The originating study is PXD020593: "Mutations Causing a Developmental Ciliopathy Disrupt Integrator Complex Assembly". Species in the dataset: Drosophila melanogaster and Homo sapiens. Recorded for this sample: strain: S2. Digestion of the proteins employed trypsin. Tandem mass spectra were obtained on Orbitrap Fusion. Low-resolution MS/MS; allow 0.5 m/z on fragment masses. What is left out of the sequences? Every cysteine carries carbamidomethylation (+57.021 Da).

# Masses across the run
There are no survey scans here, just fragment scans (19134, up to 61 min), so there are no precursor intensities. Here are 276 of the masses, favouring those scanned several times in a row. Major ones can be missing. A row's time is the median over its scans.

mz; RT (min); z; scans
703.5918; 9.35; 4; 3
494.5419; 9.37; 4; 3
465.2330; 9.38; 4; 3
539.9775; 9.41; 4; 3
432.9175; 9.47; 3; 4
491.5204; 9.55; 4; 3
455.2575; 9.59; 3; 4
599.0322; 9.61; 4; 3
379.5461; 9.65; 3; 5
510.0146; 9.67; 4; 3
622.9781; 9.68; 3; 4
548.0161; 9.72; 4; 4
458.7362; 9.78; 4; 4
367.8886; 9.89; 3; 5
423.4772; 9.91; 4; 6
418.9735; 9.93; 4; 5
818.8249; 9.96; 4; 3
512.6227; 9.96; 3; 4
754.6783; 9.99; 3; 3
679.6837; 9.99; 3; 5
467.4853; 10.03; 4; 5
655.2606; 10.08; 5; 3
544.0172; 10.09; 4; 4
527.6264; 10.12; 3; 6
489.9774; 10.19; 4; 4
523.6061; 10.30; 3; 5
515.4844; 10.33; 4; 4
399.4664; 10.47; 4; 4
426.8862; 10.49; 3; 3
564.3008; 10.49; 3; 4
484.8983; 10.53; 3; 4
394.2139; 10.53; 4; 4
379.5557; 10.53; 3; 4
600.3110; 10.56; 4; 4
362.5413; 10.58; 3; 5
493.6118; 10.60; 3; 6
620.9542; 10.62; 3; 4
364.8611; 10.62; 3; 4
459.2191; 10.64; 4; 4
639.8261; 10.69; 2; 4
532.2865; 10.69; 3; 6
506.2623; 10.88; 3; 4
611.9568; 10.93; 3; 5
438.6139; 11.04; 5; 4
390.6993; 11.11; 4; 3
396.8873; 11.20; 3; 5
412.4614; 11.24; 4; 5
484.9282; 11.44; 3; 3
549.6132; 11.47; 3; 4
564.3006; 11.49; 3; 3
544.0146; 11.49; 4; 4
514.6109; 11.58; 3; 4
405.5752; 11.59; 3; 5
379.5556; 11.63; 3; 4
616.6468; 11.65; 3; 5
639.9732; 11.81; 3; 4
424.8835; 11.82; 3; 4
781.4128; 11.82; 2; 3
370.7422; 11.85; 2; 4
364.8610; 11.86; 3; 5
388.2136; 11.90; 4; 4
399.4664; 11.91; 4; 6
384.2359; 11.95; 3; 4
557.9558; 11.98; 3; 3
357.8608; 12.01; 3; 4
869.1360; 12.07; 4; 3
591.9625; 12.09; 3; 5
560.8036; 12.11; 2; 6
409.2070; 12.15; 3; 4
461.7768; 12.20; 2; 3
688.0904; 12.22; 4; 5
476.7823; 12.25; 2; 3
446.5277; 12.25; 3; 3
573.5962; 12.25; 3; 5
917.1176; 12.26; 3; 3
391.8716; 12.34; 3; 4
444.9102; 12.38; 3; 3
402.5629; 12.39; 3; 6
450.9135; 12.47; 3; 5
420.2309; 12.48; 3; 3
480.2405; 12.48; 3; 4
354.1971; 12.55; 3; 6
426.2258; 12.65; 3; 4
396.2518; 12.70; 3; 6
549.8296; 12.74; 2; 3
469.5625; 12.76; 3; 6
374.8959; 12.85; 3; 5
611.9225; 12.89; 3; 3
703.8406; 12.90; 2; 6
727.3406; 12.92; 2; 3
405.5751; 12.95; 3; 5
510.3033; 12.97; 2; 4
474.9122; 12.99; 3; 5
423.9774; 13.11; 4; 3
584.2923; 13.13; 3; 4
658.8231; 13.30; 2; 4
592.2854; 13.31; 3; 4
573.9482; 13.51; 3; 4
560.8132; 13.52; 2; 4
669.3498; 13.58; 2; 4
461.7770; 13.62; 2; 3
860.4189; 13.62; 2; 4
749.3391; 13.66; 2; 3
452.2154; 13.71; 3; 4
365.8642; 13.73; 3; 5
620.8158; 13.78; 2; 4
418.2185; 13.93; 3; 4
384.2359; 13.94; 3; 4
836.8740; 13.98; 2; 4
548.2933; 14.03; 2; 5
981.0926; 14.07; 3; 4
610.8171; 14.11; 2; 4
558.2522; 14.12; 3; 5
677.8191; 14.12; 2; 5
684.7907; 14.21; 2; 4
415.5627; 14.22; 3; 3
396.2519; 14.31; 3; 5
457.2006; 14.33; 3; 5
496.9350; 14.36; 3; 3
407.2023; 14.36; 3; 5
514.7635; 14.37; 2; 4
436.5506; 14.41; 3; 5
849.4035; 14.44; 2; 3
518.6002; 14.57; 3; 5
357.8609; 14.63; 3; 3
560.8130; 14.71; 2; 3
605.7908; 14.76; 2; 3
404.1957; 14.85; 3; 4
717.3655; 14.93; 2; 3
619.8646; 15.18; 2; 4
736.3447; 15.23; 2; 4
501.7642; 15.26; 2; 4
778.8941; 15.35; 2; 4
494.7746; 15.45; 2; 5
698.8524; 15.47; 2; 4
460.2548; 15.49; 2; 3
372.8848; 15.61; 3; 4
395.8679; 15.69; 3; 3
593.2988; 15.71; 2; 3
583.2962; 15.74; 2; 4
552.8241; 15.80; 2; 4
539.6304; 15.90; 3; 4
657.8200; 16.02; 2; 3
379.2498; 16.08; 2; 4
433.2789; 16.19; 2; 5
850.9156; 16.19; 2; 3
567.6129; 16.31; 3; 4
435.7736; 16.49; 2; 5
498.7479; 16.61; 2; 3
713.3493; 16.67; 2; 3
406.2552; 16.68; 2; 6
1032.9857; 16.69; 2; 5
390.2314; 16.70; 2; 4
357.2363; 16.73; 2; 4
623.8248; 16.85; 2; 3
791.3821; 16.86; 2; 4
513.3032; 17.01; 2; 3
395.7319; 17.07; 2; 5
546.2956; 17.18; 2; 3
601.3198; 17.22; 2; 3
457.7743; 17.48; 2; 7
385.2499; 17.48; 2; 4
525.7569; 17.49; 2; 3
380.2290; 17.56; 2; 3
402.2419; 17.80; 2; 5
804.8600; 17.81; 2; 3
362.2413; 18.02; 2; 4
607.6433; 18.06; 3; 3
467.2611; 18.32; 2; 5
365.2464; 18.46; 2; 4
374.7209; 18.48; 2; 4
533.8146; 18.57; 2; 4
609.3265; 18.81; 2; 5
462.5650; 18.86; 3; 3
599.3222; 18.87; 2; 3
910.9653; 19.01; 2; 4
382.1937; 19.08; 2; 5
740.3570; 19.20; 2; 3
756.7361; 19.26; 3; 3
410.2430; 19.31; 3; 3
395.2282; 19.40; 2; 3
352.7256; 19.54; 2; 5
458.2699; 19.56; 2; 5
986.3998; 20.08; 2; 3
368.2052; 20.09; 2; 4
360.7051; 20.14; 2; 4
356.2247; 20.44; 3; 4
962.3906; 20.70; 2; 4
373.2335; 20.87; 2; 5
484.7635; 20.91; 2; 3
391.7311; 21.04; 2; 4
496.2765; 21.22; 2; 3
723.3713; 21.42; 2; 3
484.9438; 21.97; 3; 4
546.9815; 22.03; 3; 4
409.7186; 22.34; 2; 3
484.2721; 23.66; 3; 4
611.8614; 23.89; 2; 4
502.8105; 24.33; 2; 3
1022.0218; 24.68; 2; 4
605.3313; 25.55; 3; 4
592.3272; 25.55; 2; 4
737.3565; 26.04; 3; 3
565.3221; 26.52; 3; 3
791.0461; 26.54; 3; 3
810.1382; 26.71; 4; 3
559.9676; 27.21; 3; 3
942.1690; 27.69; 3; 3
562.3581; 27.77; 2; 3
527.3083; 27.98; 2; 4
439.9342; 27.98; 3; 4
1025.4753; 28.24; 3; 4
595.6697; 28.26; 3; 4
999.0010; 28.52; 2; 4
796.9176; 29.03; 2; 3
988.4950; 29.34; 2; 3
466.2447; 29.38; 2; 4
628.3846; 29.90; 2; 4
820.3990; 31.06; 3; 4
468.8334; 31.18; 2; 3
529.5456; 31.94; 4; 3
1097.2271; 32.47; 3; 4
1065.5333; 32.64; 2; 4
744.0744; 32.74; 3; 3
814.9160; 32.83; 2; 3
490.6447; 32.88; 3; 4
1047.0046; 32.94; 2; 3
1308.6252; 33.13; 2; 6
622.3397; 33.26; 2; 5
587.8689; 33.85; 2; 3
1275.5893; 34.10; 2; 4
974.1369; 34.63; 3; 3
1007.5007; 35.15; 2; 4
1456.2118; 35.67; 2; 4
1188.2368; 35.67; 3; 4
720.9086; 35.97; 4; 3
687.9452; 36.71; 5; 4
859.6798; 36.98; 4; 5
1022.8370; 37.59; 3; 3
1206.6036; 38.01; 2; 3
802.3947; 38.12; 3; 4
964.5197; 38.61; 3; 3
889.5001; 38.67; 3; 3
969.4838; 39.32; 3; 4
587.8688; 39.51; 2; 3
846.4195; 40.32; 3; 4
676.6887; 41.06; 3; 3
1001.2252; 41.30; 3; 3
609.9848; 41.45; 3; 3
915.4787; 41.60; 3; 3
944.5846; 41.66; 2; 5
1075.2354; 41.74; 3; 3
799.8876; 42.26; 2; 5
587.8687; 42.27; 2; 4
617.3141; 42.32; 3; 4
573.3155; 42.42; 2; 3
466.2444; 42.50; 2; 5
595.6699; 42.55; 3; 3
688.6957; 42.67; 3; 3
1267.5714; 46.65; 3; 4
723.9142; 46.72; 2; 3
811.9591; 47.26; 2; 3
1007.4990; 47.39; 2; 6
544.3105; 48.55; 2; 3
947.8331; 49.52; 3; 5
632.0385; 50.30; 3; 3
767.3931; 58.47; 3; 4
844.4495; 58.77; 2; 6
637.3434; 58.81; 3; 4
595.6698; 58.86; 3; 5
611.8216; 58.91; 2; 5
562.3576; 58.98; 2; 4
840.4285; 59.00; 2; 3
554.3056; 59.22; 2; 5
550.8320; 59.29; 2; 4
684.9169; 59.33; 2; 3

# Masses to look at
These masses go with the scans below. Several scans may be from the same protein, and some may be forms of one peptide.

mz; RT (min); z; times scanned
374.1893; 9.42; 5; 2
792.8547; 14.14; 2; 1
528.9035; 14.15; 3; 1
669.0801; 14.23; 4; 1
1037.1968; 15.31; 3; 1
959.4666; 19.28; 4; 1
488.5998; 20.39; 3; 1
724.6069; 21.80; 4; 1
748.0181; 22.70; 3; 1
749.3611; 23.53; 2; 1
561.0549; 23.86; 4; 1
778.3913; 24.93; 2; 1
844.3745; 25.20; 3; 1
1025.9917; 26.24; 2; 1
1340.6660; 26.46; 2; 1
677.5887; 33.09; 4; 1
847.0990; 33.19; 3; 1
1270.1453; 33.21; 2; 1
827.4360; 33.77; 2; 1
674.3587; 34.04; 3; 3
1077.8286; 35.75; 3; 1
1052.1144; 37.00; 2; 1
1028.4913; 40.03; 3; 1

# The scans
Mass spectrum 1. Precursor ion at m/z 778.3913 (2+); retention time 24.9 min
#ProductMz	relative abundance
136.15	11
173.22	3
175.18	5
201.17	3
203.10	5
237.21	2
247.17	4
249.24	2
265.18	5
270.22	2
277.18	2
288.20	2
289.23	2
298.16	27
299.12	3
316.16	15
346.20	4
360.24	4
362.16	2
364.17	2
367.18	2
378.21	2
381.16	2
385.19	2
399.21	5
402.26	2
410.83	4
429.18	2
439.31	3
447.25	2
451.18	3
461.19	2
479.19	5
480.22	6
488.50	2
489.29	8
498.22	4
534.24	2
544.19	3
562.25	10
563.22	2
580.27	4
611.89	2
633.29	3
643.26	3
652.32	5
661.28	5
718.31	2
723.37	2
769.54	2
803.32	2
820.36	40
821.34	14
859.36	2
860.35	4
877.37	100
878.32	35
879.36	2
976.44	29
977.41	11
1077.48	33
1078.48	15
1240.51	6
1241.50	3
Candidates: {"DSLYTVGPAYSLNR": 0.99}
Protein: RE01730p (Swim, Q7JWQ7)
Matched peaks: imm. Y 136.15, b2 203.10, y2 289.23, b3-H2O 298.16, b3 316.16, y3 402.26, y7++ 410.83, y8++ 439.31, a4 451.18, b4-H2O 461.19, b4 479.19, y4 489.29, b5-H2O 562.25, b5-H2O isotope 563.22, b5 580.27, y5 652.32, b6-H2O 661.28, b7-H2O 718.31, y6 723.37, precursor-H2O++ 769.54, y7 820.36, y7 isotope 821.34, y8-H2O 859.36, y8-NH3 860.35, y8 877.37, y8 isotope 878.32, y9 976.44, y9 isotope 977.41, y10 1077.48, y10 isotope 1078.48, y11 1240.51, y11 isotope 1241.50

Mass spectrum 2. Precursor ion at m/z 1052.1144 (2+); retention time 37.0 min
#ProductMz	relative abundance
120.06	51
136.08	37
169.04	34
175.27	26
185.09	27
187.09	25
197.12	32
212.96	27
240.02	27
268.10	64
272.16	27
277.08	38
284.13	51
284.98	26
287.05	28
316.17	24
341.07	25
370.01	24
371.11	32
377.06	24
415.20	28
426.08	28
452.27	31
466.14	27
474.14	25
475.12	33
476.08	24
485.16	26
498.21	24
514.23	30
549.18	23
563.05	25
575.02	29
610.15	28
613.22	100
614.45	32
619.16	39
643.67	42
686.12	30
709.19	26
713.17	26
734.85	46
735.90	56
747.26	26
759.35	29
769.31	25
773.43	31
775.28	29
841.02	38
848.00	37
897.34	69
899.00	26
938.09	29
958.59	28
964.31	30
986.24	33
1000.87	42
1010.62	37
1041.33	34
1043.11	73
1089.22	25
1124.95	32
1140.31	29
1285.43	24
Candidates: {"LAFYDVLGTLIKPSTLVPR": 0.99}
Protein: Suppressor of variegation 2-10, isoform I (Su(var)2-10, A1Z7P5)
Matched peaks: imm. F 120.06, imm. Y 136.08, y1 175.27, b2 185.09, y2 272.16, y3 371.11, y4-H2O 466.14, b5 610.15, y11++ 613.22, b6 709.19, y7 769.31, y8 897.34, y9 1010.62, precursor-H2O++ 1043.11

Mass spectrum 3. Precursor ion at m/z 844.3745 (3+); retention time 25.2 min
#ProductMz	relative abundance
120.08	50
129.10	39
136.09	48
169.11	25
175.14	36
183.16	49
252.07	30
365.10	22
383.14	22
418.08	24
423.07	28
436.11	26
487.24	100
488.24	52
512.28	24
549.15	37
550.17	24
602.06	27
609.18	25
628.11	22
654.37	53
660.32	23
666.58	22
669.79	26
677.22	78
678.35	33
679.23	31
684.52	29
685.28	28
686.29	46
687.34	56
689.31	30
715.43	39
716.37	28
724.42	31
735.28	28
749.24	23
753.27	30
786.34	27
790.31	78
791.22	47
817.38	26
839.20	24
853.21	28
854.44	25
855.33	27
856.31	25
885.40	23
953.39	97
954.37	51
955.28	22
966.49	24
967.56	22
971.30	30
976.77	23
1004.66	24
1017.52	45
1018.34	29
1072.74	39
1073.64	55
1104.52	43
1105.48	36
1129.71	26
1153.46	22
Candidates: {"ASTCSHLQCFDASLYLQMNER": 0.90}
Protein: Suppressor of variegation 2-10, isoform I (Su(var)2-10, A1Z7P5)
Matched peaks: imm. F 120.08, imm. Y 136.09, y1 175.14, y3 418.08, y4 549.15, b11++ 654.37, y5 677.22, y5 isotope 678.35, b13-H2O++ 724.42, y6 790.31, y6 isotope 791.22, b8 885.40, y7 953.39, y7 isotope 954.37, y9 1153.46

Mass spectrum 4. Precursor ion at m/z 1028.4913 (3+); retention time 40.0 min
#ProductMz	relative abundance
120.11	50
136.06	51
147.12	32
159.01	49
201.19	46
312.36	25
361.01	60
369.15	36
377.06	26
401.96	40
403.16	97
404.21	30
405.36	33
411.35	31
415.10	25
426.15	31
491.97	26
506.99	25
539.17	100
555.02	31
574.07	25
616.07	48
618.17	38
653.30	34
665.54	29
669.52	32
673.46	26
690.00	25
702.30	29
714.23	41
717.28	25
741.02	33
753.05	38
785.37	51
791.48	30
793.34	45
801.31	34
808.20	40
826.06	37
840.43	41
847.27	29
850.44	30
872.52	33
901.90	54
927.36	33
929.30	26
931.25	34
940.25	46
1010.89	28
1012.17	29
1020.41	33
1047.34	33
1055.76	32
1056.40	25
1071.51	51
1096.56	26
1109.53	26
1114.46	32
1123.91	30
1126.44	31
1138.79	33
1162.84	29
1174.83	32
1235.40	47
Candidates: {"SDLWSLGITALEM(+15.99)AESQPPLCDLHPMR": 0.90}
Protein: non-specific serine/threonine protein kinase (msn, Q9W002)
Matched peaks: imm. W 159.01, y3 403.16, y3 isotope 404.21, y5 653.30, b6 702.30, b13++ 717.28, b14++ 753.05, y14++ 826.06, b8 872.52, y17++ 1020.41, y18++ 1055.76, y20++ 1162.84, y10 1235.40

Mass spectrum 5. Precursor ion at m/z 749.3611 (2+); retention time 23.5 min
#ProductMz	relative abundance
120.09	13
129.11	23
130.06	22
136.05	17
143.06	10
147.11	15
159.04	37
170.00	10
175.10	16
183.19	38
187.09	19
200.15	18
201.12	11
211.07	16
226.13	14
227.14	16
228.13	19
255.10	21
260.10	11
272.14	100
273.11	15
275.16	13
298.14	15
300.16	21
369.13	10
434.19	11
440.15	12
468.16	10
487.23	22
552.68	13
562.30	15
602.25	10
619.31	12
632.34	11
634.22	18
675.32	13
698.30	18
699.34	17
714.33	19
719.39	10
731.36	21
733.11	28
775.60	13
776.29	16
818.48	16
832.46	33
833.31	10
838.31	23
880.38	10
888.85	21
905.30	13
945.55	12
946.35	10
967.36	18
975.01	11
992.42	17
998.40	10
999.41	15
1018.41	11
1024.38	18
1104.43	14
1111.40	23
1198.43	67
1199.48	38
Candidates: {"WISSGEYIQMAGR": 0.99}
Protein: RNA helicase (Mtr4, Q9Y134)
Matched peaks: imm. Y 136.05, y1 175.10, a2 272.14, b2 300.16, b3-H2O 369.13, y4 434.19, y5 562.30, y6 675.32, y7 838.31, y8 967.36, y9 1024.38, y10 1111.40, y11 1198.43, y11 isotope 1199.48

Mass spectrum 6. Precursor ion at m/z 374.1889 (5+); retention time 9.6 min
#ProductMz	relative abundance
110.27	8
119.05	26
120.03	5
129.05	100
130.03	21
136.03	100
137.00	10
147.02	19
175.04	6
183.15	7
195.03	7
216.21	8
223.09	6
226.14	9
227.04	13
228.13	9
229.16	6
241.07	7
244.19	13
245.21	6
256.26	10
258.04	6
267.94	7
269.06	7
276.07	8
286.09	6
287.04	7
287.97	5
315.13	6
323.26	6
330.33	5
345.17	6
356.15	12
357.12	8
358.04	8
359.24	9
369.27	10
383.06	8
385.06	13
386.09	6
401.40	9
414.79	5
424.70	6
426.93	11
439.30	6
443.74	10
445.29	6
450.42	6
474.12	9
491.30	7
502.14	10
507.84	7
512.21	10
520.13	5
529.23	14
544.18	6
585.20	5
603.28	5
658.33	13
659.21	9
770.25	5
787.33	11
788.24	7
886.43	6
Candidates: unidentified

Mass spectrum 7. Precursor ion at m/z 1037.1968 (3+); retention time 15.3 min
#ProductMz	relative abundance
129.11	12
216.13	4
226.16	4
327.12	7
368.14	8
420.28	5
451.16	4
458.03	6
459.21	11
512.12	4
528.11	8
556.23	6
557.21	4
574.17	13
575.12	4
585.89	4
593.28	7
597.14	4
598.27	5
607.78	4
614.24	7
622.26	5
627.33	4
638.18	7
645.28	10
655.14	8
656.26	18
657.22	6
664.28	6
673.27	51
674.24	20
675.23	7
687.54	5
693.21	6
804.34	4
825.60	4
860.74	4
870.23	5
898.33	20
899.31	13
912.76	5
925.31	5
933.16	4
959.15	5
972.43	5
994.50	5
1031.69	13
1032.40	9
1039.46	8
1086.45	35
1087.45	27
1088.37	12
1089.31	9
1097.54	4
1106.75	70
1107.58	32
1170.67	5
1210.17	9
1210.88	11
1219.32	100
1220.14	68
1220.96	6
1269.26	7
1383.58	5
Candidates: {"SKENDVPGAPGAAAAGTATASAKPGPAAATTTATK": 0.90}
Protein: non-specific serine/threonine protein kinase (msn, Q9W002)
Matched peaks: y1-H2O 129.11, b2 216.13, b3-H2O 327.12, y4 420.28, b4 459.21, b5-H2O 556.23, b5 574.17, b5 isotope 575.12, y13++ 607.78, y6 622.26, a6 645.28, b6-NH3 656.26, b6-NH3 isotope 657.22, b6 673.27, b6 isotope 674.24, y7 693.21, b9 898.33, b9 isotope 899.31, y11-NH3 972.43, y23++ 994.50, y12 1086.45, y12 isotope 1087.45, y26-H2O++ 1097.54, y26++ 1106.75, y28++ 1170.67, y29-H2O++ 1210.17, y29++ 1219.32

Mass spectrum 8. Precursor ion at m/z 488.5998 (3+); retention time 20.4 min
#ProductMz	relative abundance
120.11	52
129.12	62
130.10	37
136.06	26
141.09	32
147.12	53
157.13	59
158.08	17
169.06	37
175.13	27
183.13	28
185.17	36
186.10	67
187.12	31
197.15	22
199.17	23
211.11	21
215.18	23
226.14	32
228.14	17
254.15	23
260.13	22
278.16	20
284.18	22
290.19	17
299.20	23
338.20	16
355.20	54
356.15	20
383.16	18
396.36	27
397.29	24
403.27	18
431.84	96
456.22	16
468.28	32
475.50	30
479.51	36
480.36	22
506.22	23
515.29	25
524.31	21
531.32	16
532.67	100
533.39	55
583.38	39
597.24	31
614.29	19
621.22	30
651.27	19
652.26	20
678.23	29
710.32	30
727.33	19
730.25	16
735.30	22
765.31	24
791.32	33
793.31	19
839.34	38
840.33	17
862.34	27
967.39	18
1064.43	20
Candidates: {"ANLTPQEIEAHLK": 0.99}
Protein: Double parked, isoform A (dup, Q7JVY2)
Matched peaks: y1-H2O 129.12, y1 147.12, b2 186.10, y3++ 199.17, y2 260.13, b3 299.20, b4-NH3 383.16, y4 468.28, y9++ 532.67, y10++ 583.38, y5 597.24, y6 710.32, y7 839.34, y7 isotope 840.33, y8 967.39, y9 1064.43

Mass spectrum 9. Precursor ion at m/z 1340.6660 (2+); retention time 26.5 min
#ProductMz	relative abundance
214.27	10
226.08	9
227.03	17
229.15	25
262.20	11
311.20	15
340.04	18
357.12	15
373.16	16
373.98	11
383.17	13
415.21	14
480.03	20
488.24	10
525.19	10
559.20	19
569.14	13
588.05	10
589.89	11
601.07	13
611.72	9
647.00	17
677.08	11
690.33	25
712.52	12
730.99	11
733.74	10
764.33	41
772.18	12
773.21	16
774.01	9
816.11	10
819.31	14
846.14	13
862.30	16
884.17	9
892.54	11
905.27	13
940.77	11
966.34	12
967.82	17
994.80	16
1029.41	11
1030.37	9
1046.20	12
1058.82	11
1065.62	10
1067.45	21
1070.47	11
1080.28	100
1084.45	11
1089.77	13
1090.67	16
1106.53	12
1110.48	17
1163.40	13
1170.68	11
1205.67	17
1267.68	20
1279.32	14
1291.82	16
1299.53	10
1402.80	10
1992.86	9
Candidates: {"VQEVYAQSVQEQNATLQYIDPTR": 0.90}
Protein: Suppressor of variegation 2-10, isoform I (Su(var)2-10, A1Z7P5)
Matched peaks: b3-NH3 340.04, b3 357.12, y3 373.16, y4 488.24, b6 690.33, y6 764.33, y7 892.54, b8 905.27, y9 1106.53

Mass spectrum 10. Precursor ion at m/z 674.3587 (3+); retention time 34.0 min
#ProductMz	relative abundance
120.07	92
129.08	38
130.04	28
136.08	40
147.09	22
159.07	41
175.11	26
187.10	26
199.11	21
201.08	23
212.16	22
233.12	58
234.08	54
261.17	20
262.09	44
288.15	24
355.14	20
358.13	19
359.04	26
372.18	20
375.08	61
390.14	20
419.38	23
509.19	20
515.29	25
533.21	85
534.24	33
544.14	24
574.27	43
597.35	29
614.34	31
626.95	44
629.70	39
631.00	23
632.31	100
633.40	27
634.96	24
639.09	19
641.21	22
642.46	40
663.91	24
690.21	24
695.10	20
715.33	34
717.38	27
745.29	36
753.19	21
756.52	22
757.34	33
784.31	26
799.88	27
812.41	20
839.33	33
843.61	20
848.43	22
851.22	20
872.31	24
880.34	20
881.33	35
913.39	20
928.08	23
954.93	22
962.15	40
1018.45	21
Candidates: {"NFLTELQASGSQLVGTSLR": 0.90}
Protein: Nuclear protein localization protein 4 homolog (Npl4, Q9VBP9)
Matched peaks: imm. F 120.07, y1 175.11, b2 262.09, y2 288.15, b3-NH3 or y3-NH3 358.13, b3 or y3 375.08, y10++ 509.19, y5 533.21, y5 isotope 534.24, b12-H2O++ 629.70, y6 632.31, y6 isotope 633.40, y7 745.29, y17++ 880.34

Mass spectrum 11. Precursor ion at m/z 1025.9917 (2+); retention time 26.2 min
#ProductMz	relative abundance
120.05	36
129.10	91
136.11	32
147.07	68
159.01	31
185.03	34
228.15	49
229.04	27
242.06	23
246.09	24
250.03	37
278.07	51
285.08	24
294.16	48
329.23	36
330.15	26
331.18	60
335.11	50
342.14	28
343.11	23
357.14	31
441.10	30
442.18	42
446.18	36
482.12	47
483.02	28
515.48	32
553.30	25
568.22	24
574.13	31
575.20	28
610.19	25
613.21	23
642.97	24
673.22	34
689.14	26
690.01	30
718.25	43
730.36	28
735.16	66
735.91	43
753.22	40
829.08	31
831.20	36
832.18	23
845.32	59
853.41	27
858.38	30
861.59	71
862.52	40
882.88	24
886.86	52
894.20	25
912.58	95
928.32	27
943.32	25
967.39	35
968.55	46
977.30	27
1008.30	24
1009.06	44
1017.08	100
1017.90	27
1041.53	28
Candidates: {"NYGFVHLDCVGDVQDAIK picked at isotope +1": 0.90}
Protein: RNA-binding protein lark (lark, Q94901)
Matched peaks: imm. F 120.05, imm. Y 136.11, y1 147.07, y2-H2O 242.06, a2 250.03, b2 278.07, y3 331.18, b3 335.11, y4 446.18, b4 482.12, y5 574.13, y11++ 610.19, y6 673.22, b6 718.25, b7 831.20, b7 isotope 832.18, y8 845.32, y15++ 858.38, y16++ 886.86, b8-H2O 928.32, y17++ 968.55

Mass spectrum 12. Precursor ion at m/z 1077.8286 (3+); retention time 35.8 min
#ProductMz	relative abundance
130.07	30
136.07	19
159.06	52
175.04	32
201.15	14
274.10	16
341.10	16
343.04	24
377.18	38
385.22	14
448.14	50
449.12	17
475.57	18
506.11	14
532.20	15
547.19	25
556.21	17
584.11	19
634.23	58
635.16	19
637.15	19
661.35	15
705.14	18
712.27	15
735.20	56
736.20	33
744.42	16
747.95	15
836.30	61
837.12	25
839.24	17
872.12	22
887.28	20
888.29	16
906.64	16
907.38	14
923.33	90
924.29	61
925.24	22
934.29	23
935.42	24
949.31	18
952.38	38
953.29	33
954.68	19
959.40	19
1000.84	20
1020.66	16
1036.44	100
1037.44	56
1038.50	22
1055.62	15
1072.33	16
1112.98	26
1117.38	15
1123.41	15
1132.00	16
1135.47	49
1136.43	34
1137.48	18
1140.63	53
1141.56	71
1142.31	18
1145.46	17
Candidates: {"WSSYISEVPDQGWCGASWVLSTTSVASDR": 0.99}
Protein: RE01730p (Swim, Q7JWQ7)
Matched peaks: imm. Y 136.07, imm. W 159.06, y1 175.04, b2 or y5++ 274.10, b3-H2O 343.04, y3 377.18, y4 448.14, y4 isotope 449.12, b4-H2O 506.11, y5 547.19, y6 634.23, y6 isotope 635.16, b5 637.15, y12++ 661.35, y7 735.20, y7 isotope 736.20, y8 836.30, y8 isotope 837.12, b14-H2O++ 839.24, y9 923.33, y9 isotope 924.29, b8-H2O 934.29, b8 952.38, y10 1036.44, y10 isotope 1037.44, y11 1135.47, y11 isotope 1136.43, y21++ 1140.63

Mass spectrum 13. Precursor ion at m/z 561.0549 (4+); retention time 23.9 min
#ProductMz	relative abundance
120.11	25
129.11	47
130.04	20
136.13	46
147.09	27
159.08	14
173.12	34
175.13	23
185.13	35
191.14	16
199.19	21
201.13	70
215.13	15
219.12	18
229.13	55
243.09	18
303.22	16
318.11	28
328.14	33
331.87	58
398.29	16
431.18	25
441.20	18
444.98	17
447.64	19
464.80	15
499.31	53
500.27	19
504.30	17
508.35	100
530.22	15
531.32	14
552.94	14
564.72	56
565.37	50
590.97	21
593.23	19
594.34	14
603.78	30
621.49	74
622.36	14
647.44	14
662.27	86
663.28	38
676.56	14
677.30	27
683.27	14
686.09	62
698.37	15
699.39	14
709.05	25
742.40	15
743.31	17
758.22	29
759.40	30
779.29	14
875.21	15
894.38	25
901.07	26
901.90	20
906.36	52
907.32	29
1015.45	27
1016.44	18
Candidates: {"VEVISDDIELISDDAKPVKR": 0.99}
Protein: Suppressor of variegation 2-10, isoform I (Su(var)2-10, A1Z7P5)
Matched peaks: y1 175.13, a2 201.13, b2 229.13, y2 303.22, b3 328.14, b4 441.20, y8++ 464.80, y4 499.31, y4 isotope 500.27, y9++ 508.35, y10++ 564.72, y11++ 621.49, y12++ 686.09, y6 698.37, y13++ 742.40, b7 758.22, y16++ 901.07, y9 1015.45, y9 isotope 1016.44

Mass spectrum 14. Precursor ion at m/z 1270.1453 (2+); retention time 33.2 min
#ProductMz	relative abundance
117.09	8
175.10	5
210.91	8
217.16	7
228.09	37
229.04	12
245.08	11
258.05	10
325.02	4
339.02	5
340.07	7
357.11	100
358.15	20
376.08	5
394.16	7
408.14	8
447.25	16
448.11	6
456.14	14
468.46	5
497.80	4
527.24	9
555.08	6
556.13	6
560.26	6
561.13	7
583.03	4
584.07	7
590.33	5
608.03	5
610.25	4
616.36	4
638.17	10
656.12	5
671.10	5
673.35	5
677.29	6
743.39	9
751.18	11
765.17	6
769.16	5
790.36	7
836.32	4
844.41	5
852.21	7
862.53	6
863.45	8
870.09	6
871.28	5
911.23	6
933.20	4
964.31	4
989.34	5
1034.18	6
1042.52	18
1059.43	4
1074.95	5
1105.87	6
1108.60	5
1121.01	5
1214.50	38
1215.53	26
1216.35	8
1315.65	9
Candidates: {"VQEVPFYFTLTPQQATEIASNR": 0.99}
Protein: Suppressor of variegation 2-10, isoform I (Su(var)2-10, A1Z7P5)
Matched peaks: y1 175.10, b2 228.09, b3-NH3 340.07, b3 357.11, y3 376.08, y4 447.25, y4 isotope 448.11, b4 456.14, y5 560.26, y7 790.36, y8-NH3 844.41, b7 863.45, y9 989.34, y18++ 1042.52, y11 1214.50, y11 isotope 1215.53, y12 1315.65

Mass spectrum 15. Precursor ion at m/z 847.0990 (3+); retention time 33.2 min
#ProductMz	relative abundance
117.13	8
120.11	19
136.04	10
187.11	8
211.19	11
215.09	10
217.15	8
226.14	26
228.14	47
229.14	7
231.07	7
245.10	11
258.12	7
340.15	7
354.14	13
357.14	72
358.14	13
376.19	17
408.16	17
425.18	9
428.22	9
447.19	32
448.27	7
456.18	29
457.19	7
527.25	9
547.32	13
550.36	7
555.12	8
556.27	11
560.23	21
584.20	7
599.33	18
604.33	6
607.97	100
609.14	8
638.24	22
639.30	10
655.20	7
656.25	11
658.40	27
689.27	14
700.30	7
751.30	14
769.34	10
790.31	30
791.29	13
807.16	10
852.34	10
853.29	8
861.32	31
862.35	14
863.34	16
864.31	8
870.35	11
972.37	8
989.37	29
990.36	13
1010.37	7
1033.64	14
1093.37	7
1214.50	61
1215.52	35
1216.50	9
Same neutral mass as scan 14, in a different charge state and at about the same time. The peaks in common include scan 14's b4, b7, y3, y4, y5, y7, y9 and y11.
Candidates: {"VQEVPFYFTLTPQQATEIASNR": 0.99}
Protein: Suppressor of variegation 2-10, isoform I (Su(var)2-10, A1Z7P5)
Matched peaks: imm. F 120.11, imm. Y 136.04, b2 228.14, b3-NH3 340.15, b3 357.14, y3 376.19, a4 428.22, y4 447.19, y4 isotope 448.27, b4 456.18, b4 isotope 457.19, y5 560.23, y11++ 607.97, y12++ 658.40, y6 689.27, b6 700.30, y7 790.31, y7 isotope 791.29, y8 861.32, y8 isotope 862.35, b7 863.34, b7 isotope 864.31, y9-NH3 972.37, y9 989.37, y9 isotope 990.36, b8 1010.37, y18-H2O++ 1033.64, b9-H2O 1093.37, y11 1214.50, y11 isotope 1215.52

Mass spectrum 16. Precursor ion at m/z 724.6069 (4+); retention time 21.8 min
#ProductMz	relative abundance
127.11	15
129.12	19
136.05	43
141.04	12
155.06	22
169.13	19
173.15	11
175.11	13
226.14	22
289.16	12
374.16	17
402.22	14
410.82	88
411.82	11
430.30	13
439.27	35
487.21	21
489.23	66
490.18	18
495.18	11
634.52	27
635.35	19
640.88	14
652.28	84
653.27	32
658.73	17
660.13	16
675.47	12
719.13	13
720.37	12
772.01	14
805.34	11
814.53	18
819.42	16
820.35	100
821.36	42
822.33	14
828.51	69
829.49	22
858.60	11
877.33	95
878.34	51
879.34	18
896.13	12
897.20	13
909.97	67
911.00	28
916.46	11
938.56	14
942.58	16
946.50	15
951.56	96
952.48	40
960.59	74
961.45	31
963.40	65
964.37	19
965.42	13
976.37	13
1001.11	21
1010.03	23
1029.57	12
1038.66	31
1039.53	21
Relative to scan 1, this peptide measures about 1339.63 Da heavier. The peaks in common include that scan's y3, y4, y5, y7, y7++, y8, y8++ and y9.
Candidates: {"AN(+0.98)GCQKPVNVDRDSLYTVGPAYSLNR": 0.60, "ANGCQKPVN(+0.98)VDRDSLYTVGPAYSLNR": 0.25, "ANGCQ(+0.98)KPVNVDRDSLYTVGPAYSLNR": 0.05}
Too few site-determining ions to place the modification firmly.
Protein: RE01730p (Swim, Q7JWQ7)
Matched peaks (top candidate): imm. Y 136.05, y1 175.11, y2 289.16, y3 402.22, y7++ 410.82, y8++ 439.27, y4 489.23, y4 isotope 490.18, b17+++ 640.88, y5 652.28, y5 isotope 653.27, b6 660.13, b14++ 772.01, b15-H2O++ 819.42, y7 820.35, y7 isotope 821.36, b15++ 828.51, y8 877.33, y8 isotope 878.34, b16++ 909.97, b17-H2O++ 951.56, b17++ 960.59, y17++ 963.40, y9 976.37, b18-H2O++ 1001.11, b18++ 1010.03, b19-H2O++ 1029.57, b19++ 1038.66

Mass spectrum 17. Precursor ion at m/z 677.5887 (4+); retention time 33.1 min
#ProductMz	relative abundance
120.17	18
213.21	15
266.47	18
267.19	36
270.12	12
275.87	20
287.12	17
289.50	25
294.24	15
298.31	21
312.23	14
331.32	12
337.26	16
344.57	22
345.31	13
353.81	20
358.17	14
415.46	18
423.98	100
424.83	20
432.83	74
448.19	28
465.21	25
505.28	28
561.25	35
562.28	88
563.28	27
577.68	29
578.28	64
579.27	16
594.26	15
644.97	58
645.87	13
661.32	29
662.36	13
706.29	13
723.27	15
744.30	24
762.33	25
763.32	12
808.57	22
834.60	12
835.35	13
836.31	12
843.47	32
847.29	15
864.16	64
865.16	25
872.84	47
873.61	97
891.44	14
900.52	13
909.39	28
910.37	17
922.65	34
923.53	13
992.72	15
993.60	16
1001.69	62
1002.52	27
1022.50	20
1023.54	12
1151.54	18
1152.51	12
Candidates: unknown

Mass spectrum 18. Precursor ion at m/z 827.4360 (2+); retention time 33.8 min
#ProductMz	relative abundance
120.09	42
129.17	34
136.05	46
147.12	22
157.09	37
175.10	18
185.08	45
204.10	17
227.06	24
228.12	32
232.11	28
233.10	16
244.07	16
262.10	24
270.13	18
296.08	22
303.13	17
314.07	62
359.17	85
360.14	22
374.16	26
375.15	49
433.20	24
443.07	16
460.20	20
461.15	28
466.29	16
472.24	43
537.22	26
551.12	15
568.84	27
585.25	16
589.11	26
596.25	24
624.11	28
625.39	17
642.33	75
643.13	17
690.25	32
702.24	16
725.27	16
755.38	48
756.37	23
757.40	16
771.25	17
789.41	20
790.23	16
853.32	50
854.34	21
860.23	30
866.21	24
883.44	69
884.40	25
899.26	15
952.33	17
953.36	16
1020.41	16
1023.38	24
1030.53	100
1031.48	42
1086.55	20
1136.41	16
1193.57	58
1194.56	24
Candidates: {"SPEFYFQLGLLPSR": 0.99}
Protein: Smallminded, isoform A (smid, Q9VS62)
Matched peaks: imm. F 120.09, imm. Y 136.05, a2 or y1-H2O 157.09, y1 175.10, b2 185.08, y2-H2O 244.07, y2 262.10, b3-H2O 296.08, b3 314.07, y3 359.17, y3 isotope 360.14, a4 or y8-H2O++ 433.20, b4-H2O 443.07, b4 461.15, y4 472.24, y5 585.25, a5 596.25, b5 624.11, y6-NH3 625.39, y6 642.33, y7 755.38, y7 isotope 756.37, b6 771.25, y8 883.44, y8 isotope 884.40, b7 899.26, y9 1030.53, y9 isotope 1031.48, y10 1193.57, y10 isotope 1194.56

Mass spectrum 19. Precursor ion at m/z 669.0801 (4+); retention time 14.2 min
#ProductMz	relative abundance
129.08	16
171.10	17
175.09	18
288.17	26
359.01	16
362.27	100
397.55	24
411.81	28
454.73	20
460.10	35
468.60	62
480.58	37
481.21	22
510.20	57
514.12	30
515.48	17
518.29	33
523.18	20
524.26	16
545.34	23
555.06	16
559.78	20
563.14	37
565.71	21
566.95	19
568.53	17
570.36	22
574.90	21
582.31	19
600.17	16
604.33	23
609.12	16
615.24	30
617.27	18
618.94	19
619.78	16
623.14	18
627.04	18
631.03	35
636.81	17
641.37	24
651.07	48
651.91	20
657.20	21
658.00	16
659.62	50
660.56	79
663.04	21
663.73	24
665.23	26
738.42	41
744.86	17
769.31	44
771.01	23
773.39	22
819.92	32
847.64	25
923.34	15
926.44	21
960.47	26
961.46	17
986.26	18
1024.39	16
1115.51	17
Candidates: {"RESHVNVNVTPTSHEAANDTPEIR": 0.99}
Protein: non-specific serine/threonine protein kinase (msn, Q9W002)
Matched peaks: a1 129.08, y1 175.09, y2 288.17, b6++ 362.27, b7++ 411.81, b8++ 468.60, b4 510.20, y4 514.12, b9++ 518.29, b5 609.12, y5 615.24, b11++ 617.27, y11++ 627.04, y18+++ 651.07, y14++ 769.31, b14-H2O++ 771.01, y15++ 819.92, y17++ 926.44, y9 986.26, y10 1115.51

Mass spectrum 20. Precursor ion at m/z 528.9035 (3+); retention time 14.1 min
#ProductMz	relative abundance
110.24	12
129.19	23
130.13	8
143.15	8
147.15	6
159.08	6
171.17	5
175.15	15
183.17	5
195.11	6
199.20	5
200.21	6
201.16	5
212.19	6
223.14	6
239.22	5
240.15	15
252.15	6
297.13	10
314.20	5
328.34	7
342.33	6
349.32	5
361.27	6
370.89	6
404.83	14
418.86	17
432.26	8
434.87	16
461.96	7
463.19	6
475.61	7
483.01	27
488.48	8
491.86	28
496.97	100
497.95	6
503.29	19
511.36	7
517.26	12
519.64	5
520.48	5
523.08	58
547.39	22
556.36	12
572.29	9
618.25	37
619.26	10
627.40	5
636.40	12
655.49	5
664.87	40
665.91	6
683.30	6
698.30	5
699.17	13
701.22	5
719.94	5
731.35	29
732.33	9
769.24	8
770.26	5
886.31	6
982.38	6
Candidates: {"QQGCEGGHLDAAWR": 0.99}
Protein: RE01730p (Swim, Q7JWQ7)
Matched peaks: imm. H 110.24, b2++ 129.19, imm. W 159.08, y1 175.15, b2-NH3 240.15, b3-NH3 297.13, b3 314.20, y2 361.27, b8-H2O++ or y11-H2O+++ 418.86, y3 432.26, y7++ 434.87, y9-H2O++ 483.01, y9++ 491.86, y4 503.29, precursor-H2O+++ 523.08, y10-H2O++ 547.39, y10++ 556.36, y5 618.25, y5 isotope 619.26, y11++ 636.40, y12++ 664.87, b7-H2O 699.17, y6 731.35, y6 isotope 732.33, y9 982.38

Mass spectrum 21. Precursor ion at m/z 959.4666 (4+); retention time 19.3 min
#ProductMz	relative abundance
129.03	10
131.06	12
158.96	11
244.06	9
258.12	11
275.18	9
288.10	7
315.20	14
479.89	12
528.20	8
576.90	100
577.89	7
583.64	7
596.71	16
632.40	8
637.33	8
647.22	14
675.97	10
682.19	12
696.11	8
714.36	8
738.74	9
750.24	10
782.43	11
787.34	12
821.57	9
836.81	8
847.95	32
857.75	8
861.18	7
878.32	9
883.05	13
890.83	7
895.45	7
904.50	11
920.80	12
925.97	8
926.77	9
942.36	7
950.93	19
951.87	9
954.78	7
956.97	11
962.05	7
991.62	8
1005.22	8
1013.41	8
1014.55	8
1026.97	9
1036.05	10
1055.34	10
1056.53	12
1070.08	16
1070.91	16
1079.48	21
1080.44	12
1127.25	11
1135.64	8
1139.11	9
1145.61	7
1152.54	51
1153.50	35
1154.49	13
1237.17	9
Candidates: {"SASSSSANLHHLTPCSSTSSASISN(+0.98)PLPPHAYALQQK": 0.35, "SASSSSANLHHLTPCSSTSSASISNPLPPHAYALQQK picked at isotope +1": 0.30}
Either deamidation, or the instrument picked a heavier isotope.
Protein: non-specific serine/threonine protein kinase (msn, Q9W002), if the peptide is right
Matched peaks (top candidate): y1-H2O 129.03, a2 131.06, b2 158.96, y2-NH3 258.12, y2 275.18, y8++ 479.89, y9++ 528.20, y10++ 576.90, b12++ 596.71, b13++ 647.22, b14++ 696.11, y6 750.24, b9-H2O 787.34, y7 821.57, y24+++ 847.95, y16++ 883.05, b18-H2O++ 904.50, b10 942.36, b19++ 956.97, y18++ 962.05, b20-H2O++ 991.62, b21-H2O++ 1026.97, b21++ 1036.05, y9 1055.34, y20++ 1056.53, b11 or b22++ 1079.48, y10-NH3 1135.64, y10 1152.54, y10 isotope 1153.50, b25++ 1237.17

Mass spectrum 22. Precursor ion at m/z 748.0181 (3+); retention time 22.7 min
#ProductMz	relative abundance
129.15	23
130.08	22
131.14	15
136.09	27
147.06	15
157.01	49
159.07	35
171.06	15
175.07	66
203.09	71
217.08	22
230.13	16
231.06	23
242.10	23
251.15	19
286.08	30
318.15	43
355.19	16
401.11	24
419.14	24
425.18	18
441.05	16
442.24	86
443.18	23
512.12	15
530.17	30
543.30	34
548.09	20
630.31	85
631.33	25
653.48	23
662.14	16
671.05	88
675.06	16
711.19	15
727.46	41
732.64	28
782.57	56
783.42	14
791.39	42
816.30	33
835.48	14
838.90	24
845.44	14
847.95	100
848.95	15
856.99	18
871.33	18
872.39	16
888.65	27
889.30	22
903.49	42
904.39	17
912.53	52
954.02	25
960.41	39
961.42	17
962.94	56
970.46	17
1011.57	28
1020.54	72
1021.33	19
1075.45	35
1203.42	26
Candidates: {"SDDTEIQLHQDGSWSTPGLR": 0.99}
Protein: Suppressor of variegation 2-10, isoform I (Su(var)2-10, A1Z7P5)
Matched peaks: y1-H2O 157.01, imm. W 159.07, y1 175.07, b2 203.09, b3 318.15, b4-H2O 401.11, b4 419.14, y4-NH3 425.18, y4 442.24, y4 isotope 443.18, b5-H2O 530.17, y5 543.30, b5 548.09, y6 630.31, y6 isotope 631.33, y12++ 671.05, y13++ 727.46, y14++ 791.39, y7 816.30, y15-H2O++ 838.90, y15++ 847.95, y8 903.49, y8 isotope 904.39, y16++ 912.53, y17-H2O++ 954.02, y9 960.41, y9 isotope 961.42, y17++ 962.94, y18++ 1020.54, y10 1075.45, y11 1203.42

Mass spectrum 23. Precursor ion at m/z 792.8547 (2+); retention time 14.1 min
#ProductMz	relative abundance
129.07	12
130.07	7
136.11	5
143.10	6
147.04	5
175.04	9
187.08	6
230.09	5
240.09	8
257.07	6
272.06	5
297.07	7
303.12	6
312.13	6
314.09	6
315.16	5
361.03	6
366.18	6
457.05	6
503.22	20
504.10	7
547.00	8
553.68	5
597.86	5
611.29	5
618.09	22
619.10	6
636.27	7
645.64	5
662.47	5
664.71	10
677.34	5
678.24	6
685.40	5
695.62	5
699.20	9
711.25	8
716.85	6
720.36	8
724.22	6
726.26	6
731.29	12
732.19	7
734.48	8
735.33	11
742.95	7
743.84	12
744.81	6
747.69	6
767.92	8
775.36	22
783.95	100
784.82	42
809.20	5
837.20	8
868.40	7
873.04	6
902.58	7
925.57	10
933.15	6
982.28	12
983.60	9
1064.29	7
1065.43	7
The same neutral mass as scan 20, at another charge and at about the same time. Recurring here: that scan's y1, y2, y4, y5, y6, y9, y11++ and y12++.
Candidates: {"QQGCEGGHLDAAWR": 0.99}
Protein: RE01730p (Swim, Q7JWQ7)
Matched peaks: y1 175.04, b2-NH3 240.09, b2 257.07, b3-NH3 297.07, b3 314.09, y2 361.03, b4-NH3 457.05, y4 503.22, y4 isotope 504.10, y5 618.09, y5 isotope 619.10, y11++ 636.27, y12++ 664.71, b7-H2O 699.20, y6 731.29, y6 isotope 732.19, precursor-H2O++ 783.95, b8-NH3 837.20, y7 868.40, y8 925.57, y9 982.28, b10-H2O 1064.29, b10-NH3 1065.43

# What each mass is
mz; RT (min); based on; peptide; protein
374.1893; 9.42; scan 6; no label; -
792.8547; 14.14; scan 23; QQGCEGGHLDAAWR; Swim
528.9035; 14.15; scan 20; QQGCEGGHLDAAWR; Swim
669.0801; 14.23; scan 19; RESHVNVNVTPTSHEAANDTPEIR; msn
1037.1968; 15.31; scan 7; SKENDVPGAPGAAAAGTATASAKPGPAAATTTATK; msn
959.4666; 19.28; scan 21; SASSSSANLHHLTPCSSTSSASISN(+0.98)PLPPHAYALQQK (only a guess); msn, if the peptide is right
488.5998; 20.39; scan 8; ANLTPQEIEAHLK; dup
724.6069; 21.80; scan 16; AN(+0.98)GCQKPVNVDRDSLYTVGPAYSLNR (site uncertain); Swim
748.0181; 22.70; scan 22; SDDTEIQLHQDGSWSTPGLR; Su(var)2-10
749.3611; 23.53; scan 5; WISSGEYIQMAGR; Mtr4
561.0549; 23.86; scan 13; VEVISDDIELISDDAKPVKR; Su(var)2-10
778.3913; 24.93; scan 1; DSLYTVGPAYSLNR; Swim
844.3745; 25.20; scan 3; ASTCSHLQCFDASLYLQMNER; Su(var)2-10
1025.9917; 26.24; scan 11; NYGFVHLDCVGDVQDAIK picked at isotope +1; lark
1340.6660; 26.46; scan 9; VQEVYAQSVQEQNATLQYIDPTR; Su(var)2-10
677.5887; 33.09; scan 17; no label; -
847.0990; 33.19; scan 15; VQEVPFYFTLTPQQATEIASNR; Su(var)2-10
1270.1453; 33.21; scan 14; VQEVPFYFTLTPQQATEIASNR; Su(var)2-10
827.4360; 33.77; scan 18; SPEFYFQLGLLPSR; smid
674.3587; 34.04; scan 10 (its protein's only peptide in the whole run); NFLTELQASGSQLVGTSLR; Npl4 (rests on one peptide)
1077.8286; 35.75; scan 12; WSSYISEVPDQGWCGASWVLSTTSVASDR; Swim
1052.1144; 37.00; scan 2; LAFYDVLGTLIKPSTLVPR; Su(var)2-10
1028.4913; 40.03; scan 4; SDLWSLGITALEM(+15.99)AESQPPLCDLHPMR; msn

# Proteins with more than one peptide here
- Scans 1, 12, 16, 20 and 23: 4 peptides of RE01730p (Swim, Q7JWQ7). These scans cover residues 197-225, 250-263 and 296-321 of its 431 residues.
- Scans 2, 3, 9, 13, 14, 15 and 22: 6 peptides of Suppressor of variegation 2-10, isoform I (Su(var)2-10, A1Z7P5). These scans cover residues 94-116, 177-195, 200-221, 385-405, 440-459 and 475-494 of its 640 residues.
- Scans 4, 7 and 19: 3 peptides of non-specific serine/threonine protein kinase (msn, Q9W002). These scans cover residues 221-247, 868-902 and 1158-1181 of its 1504 residues. Scan 21 may belong here too.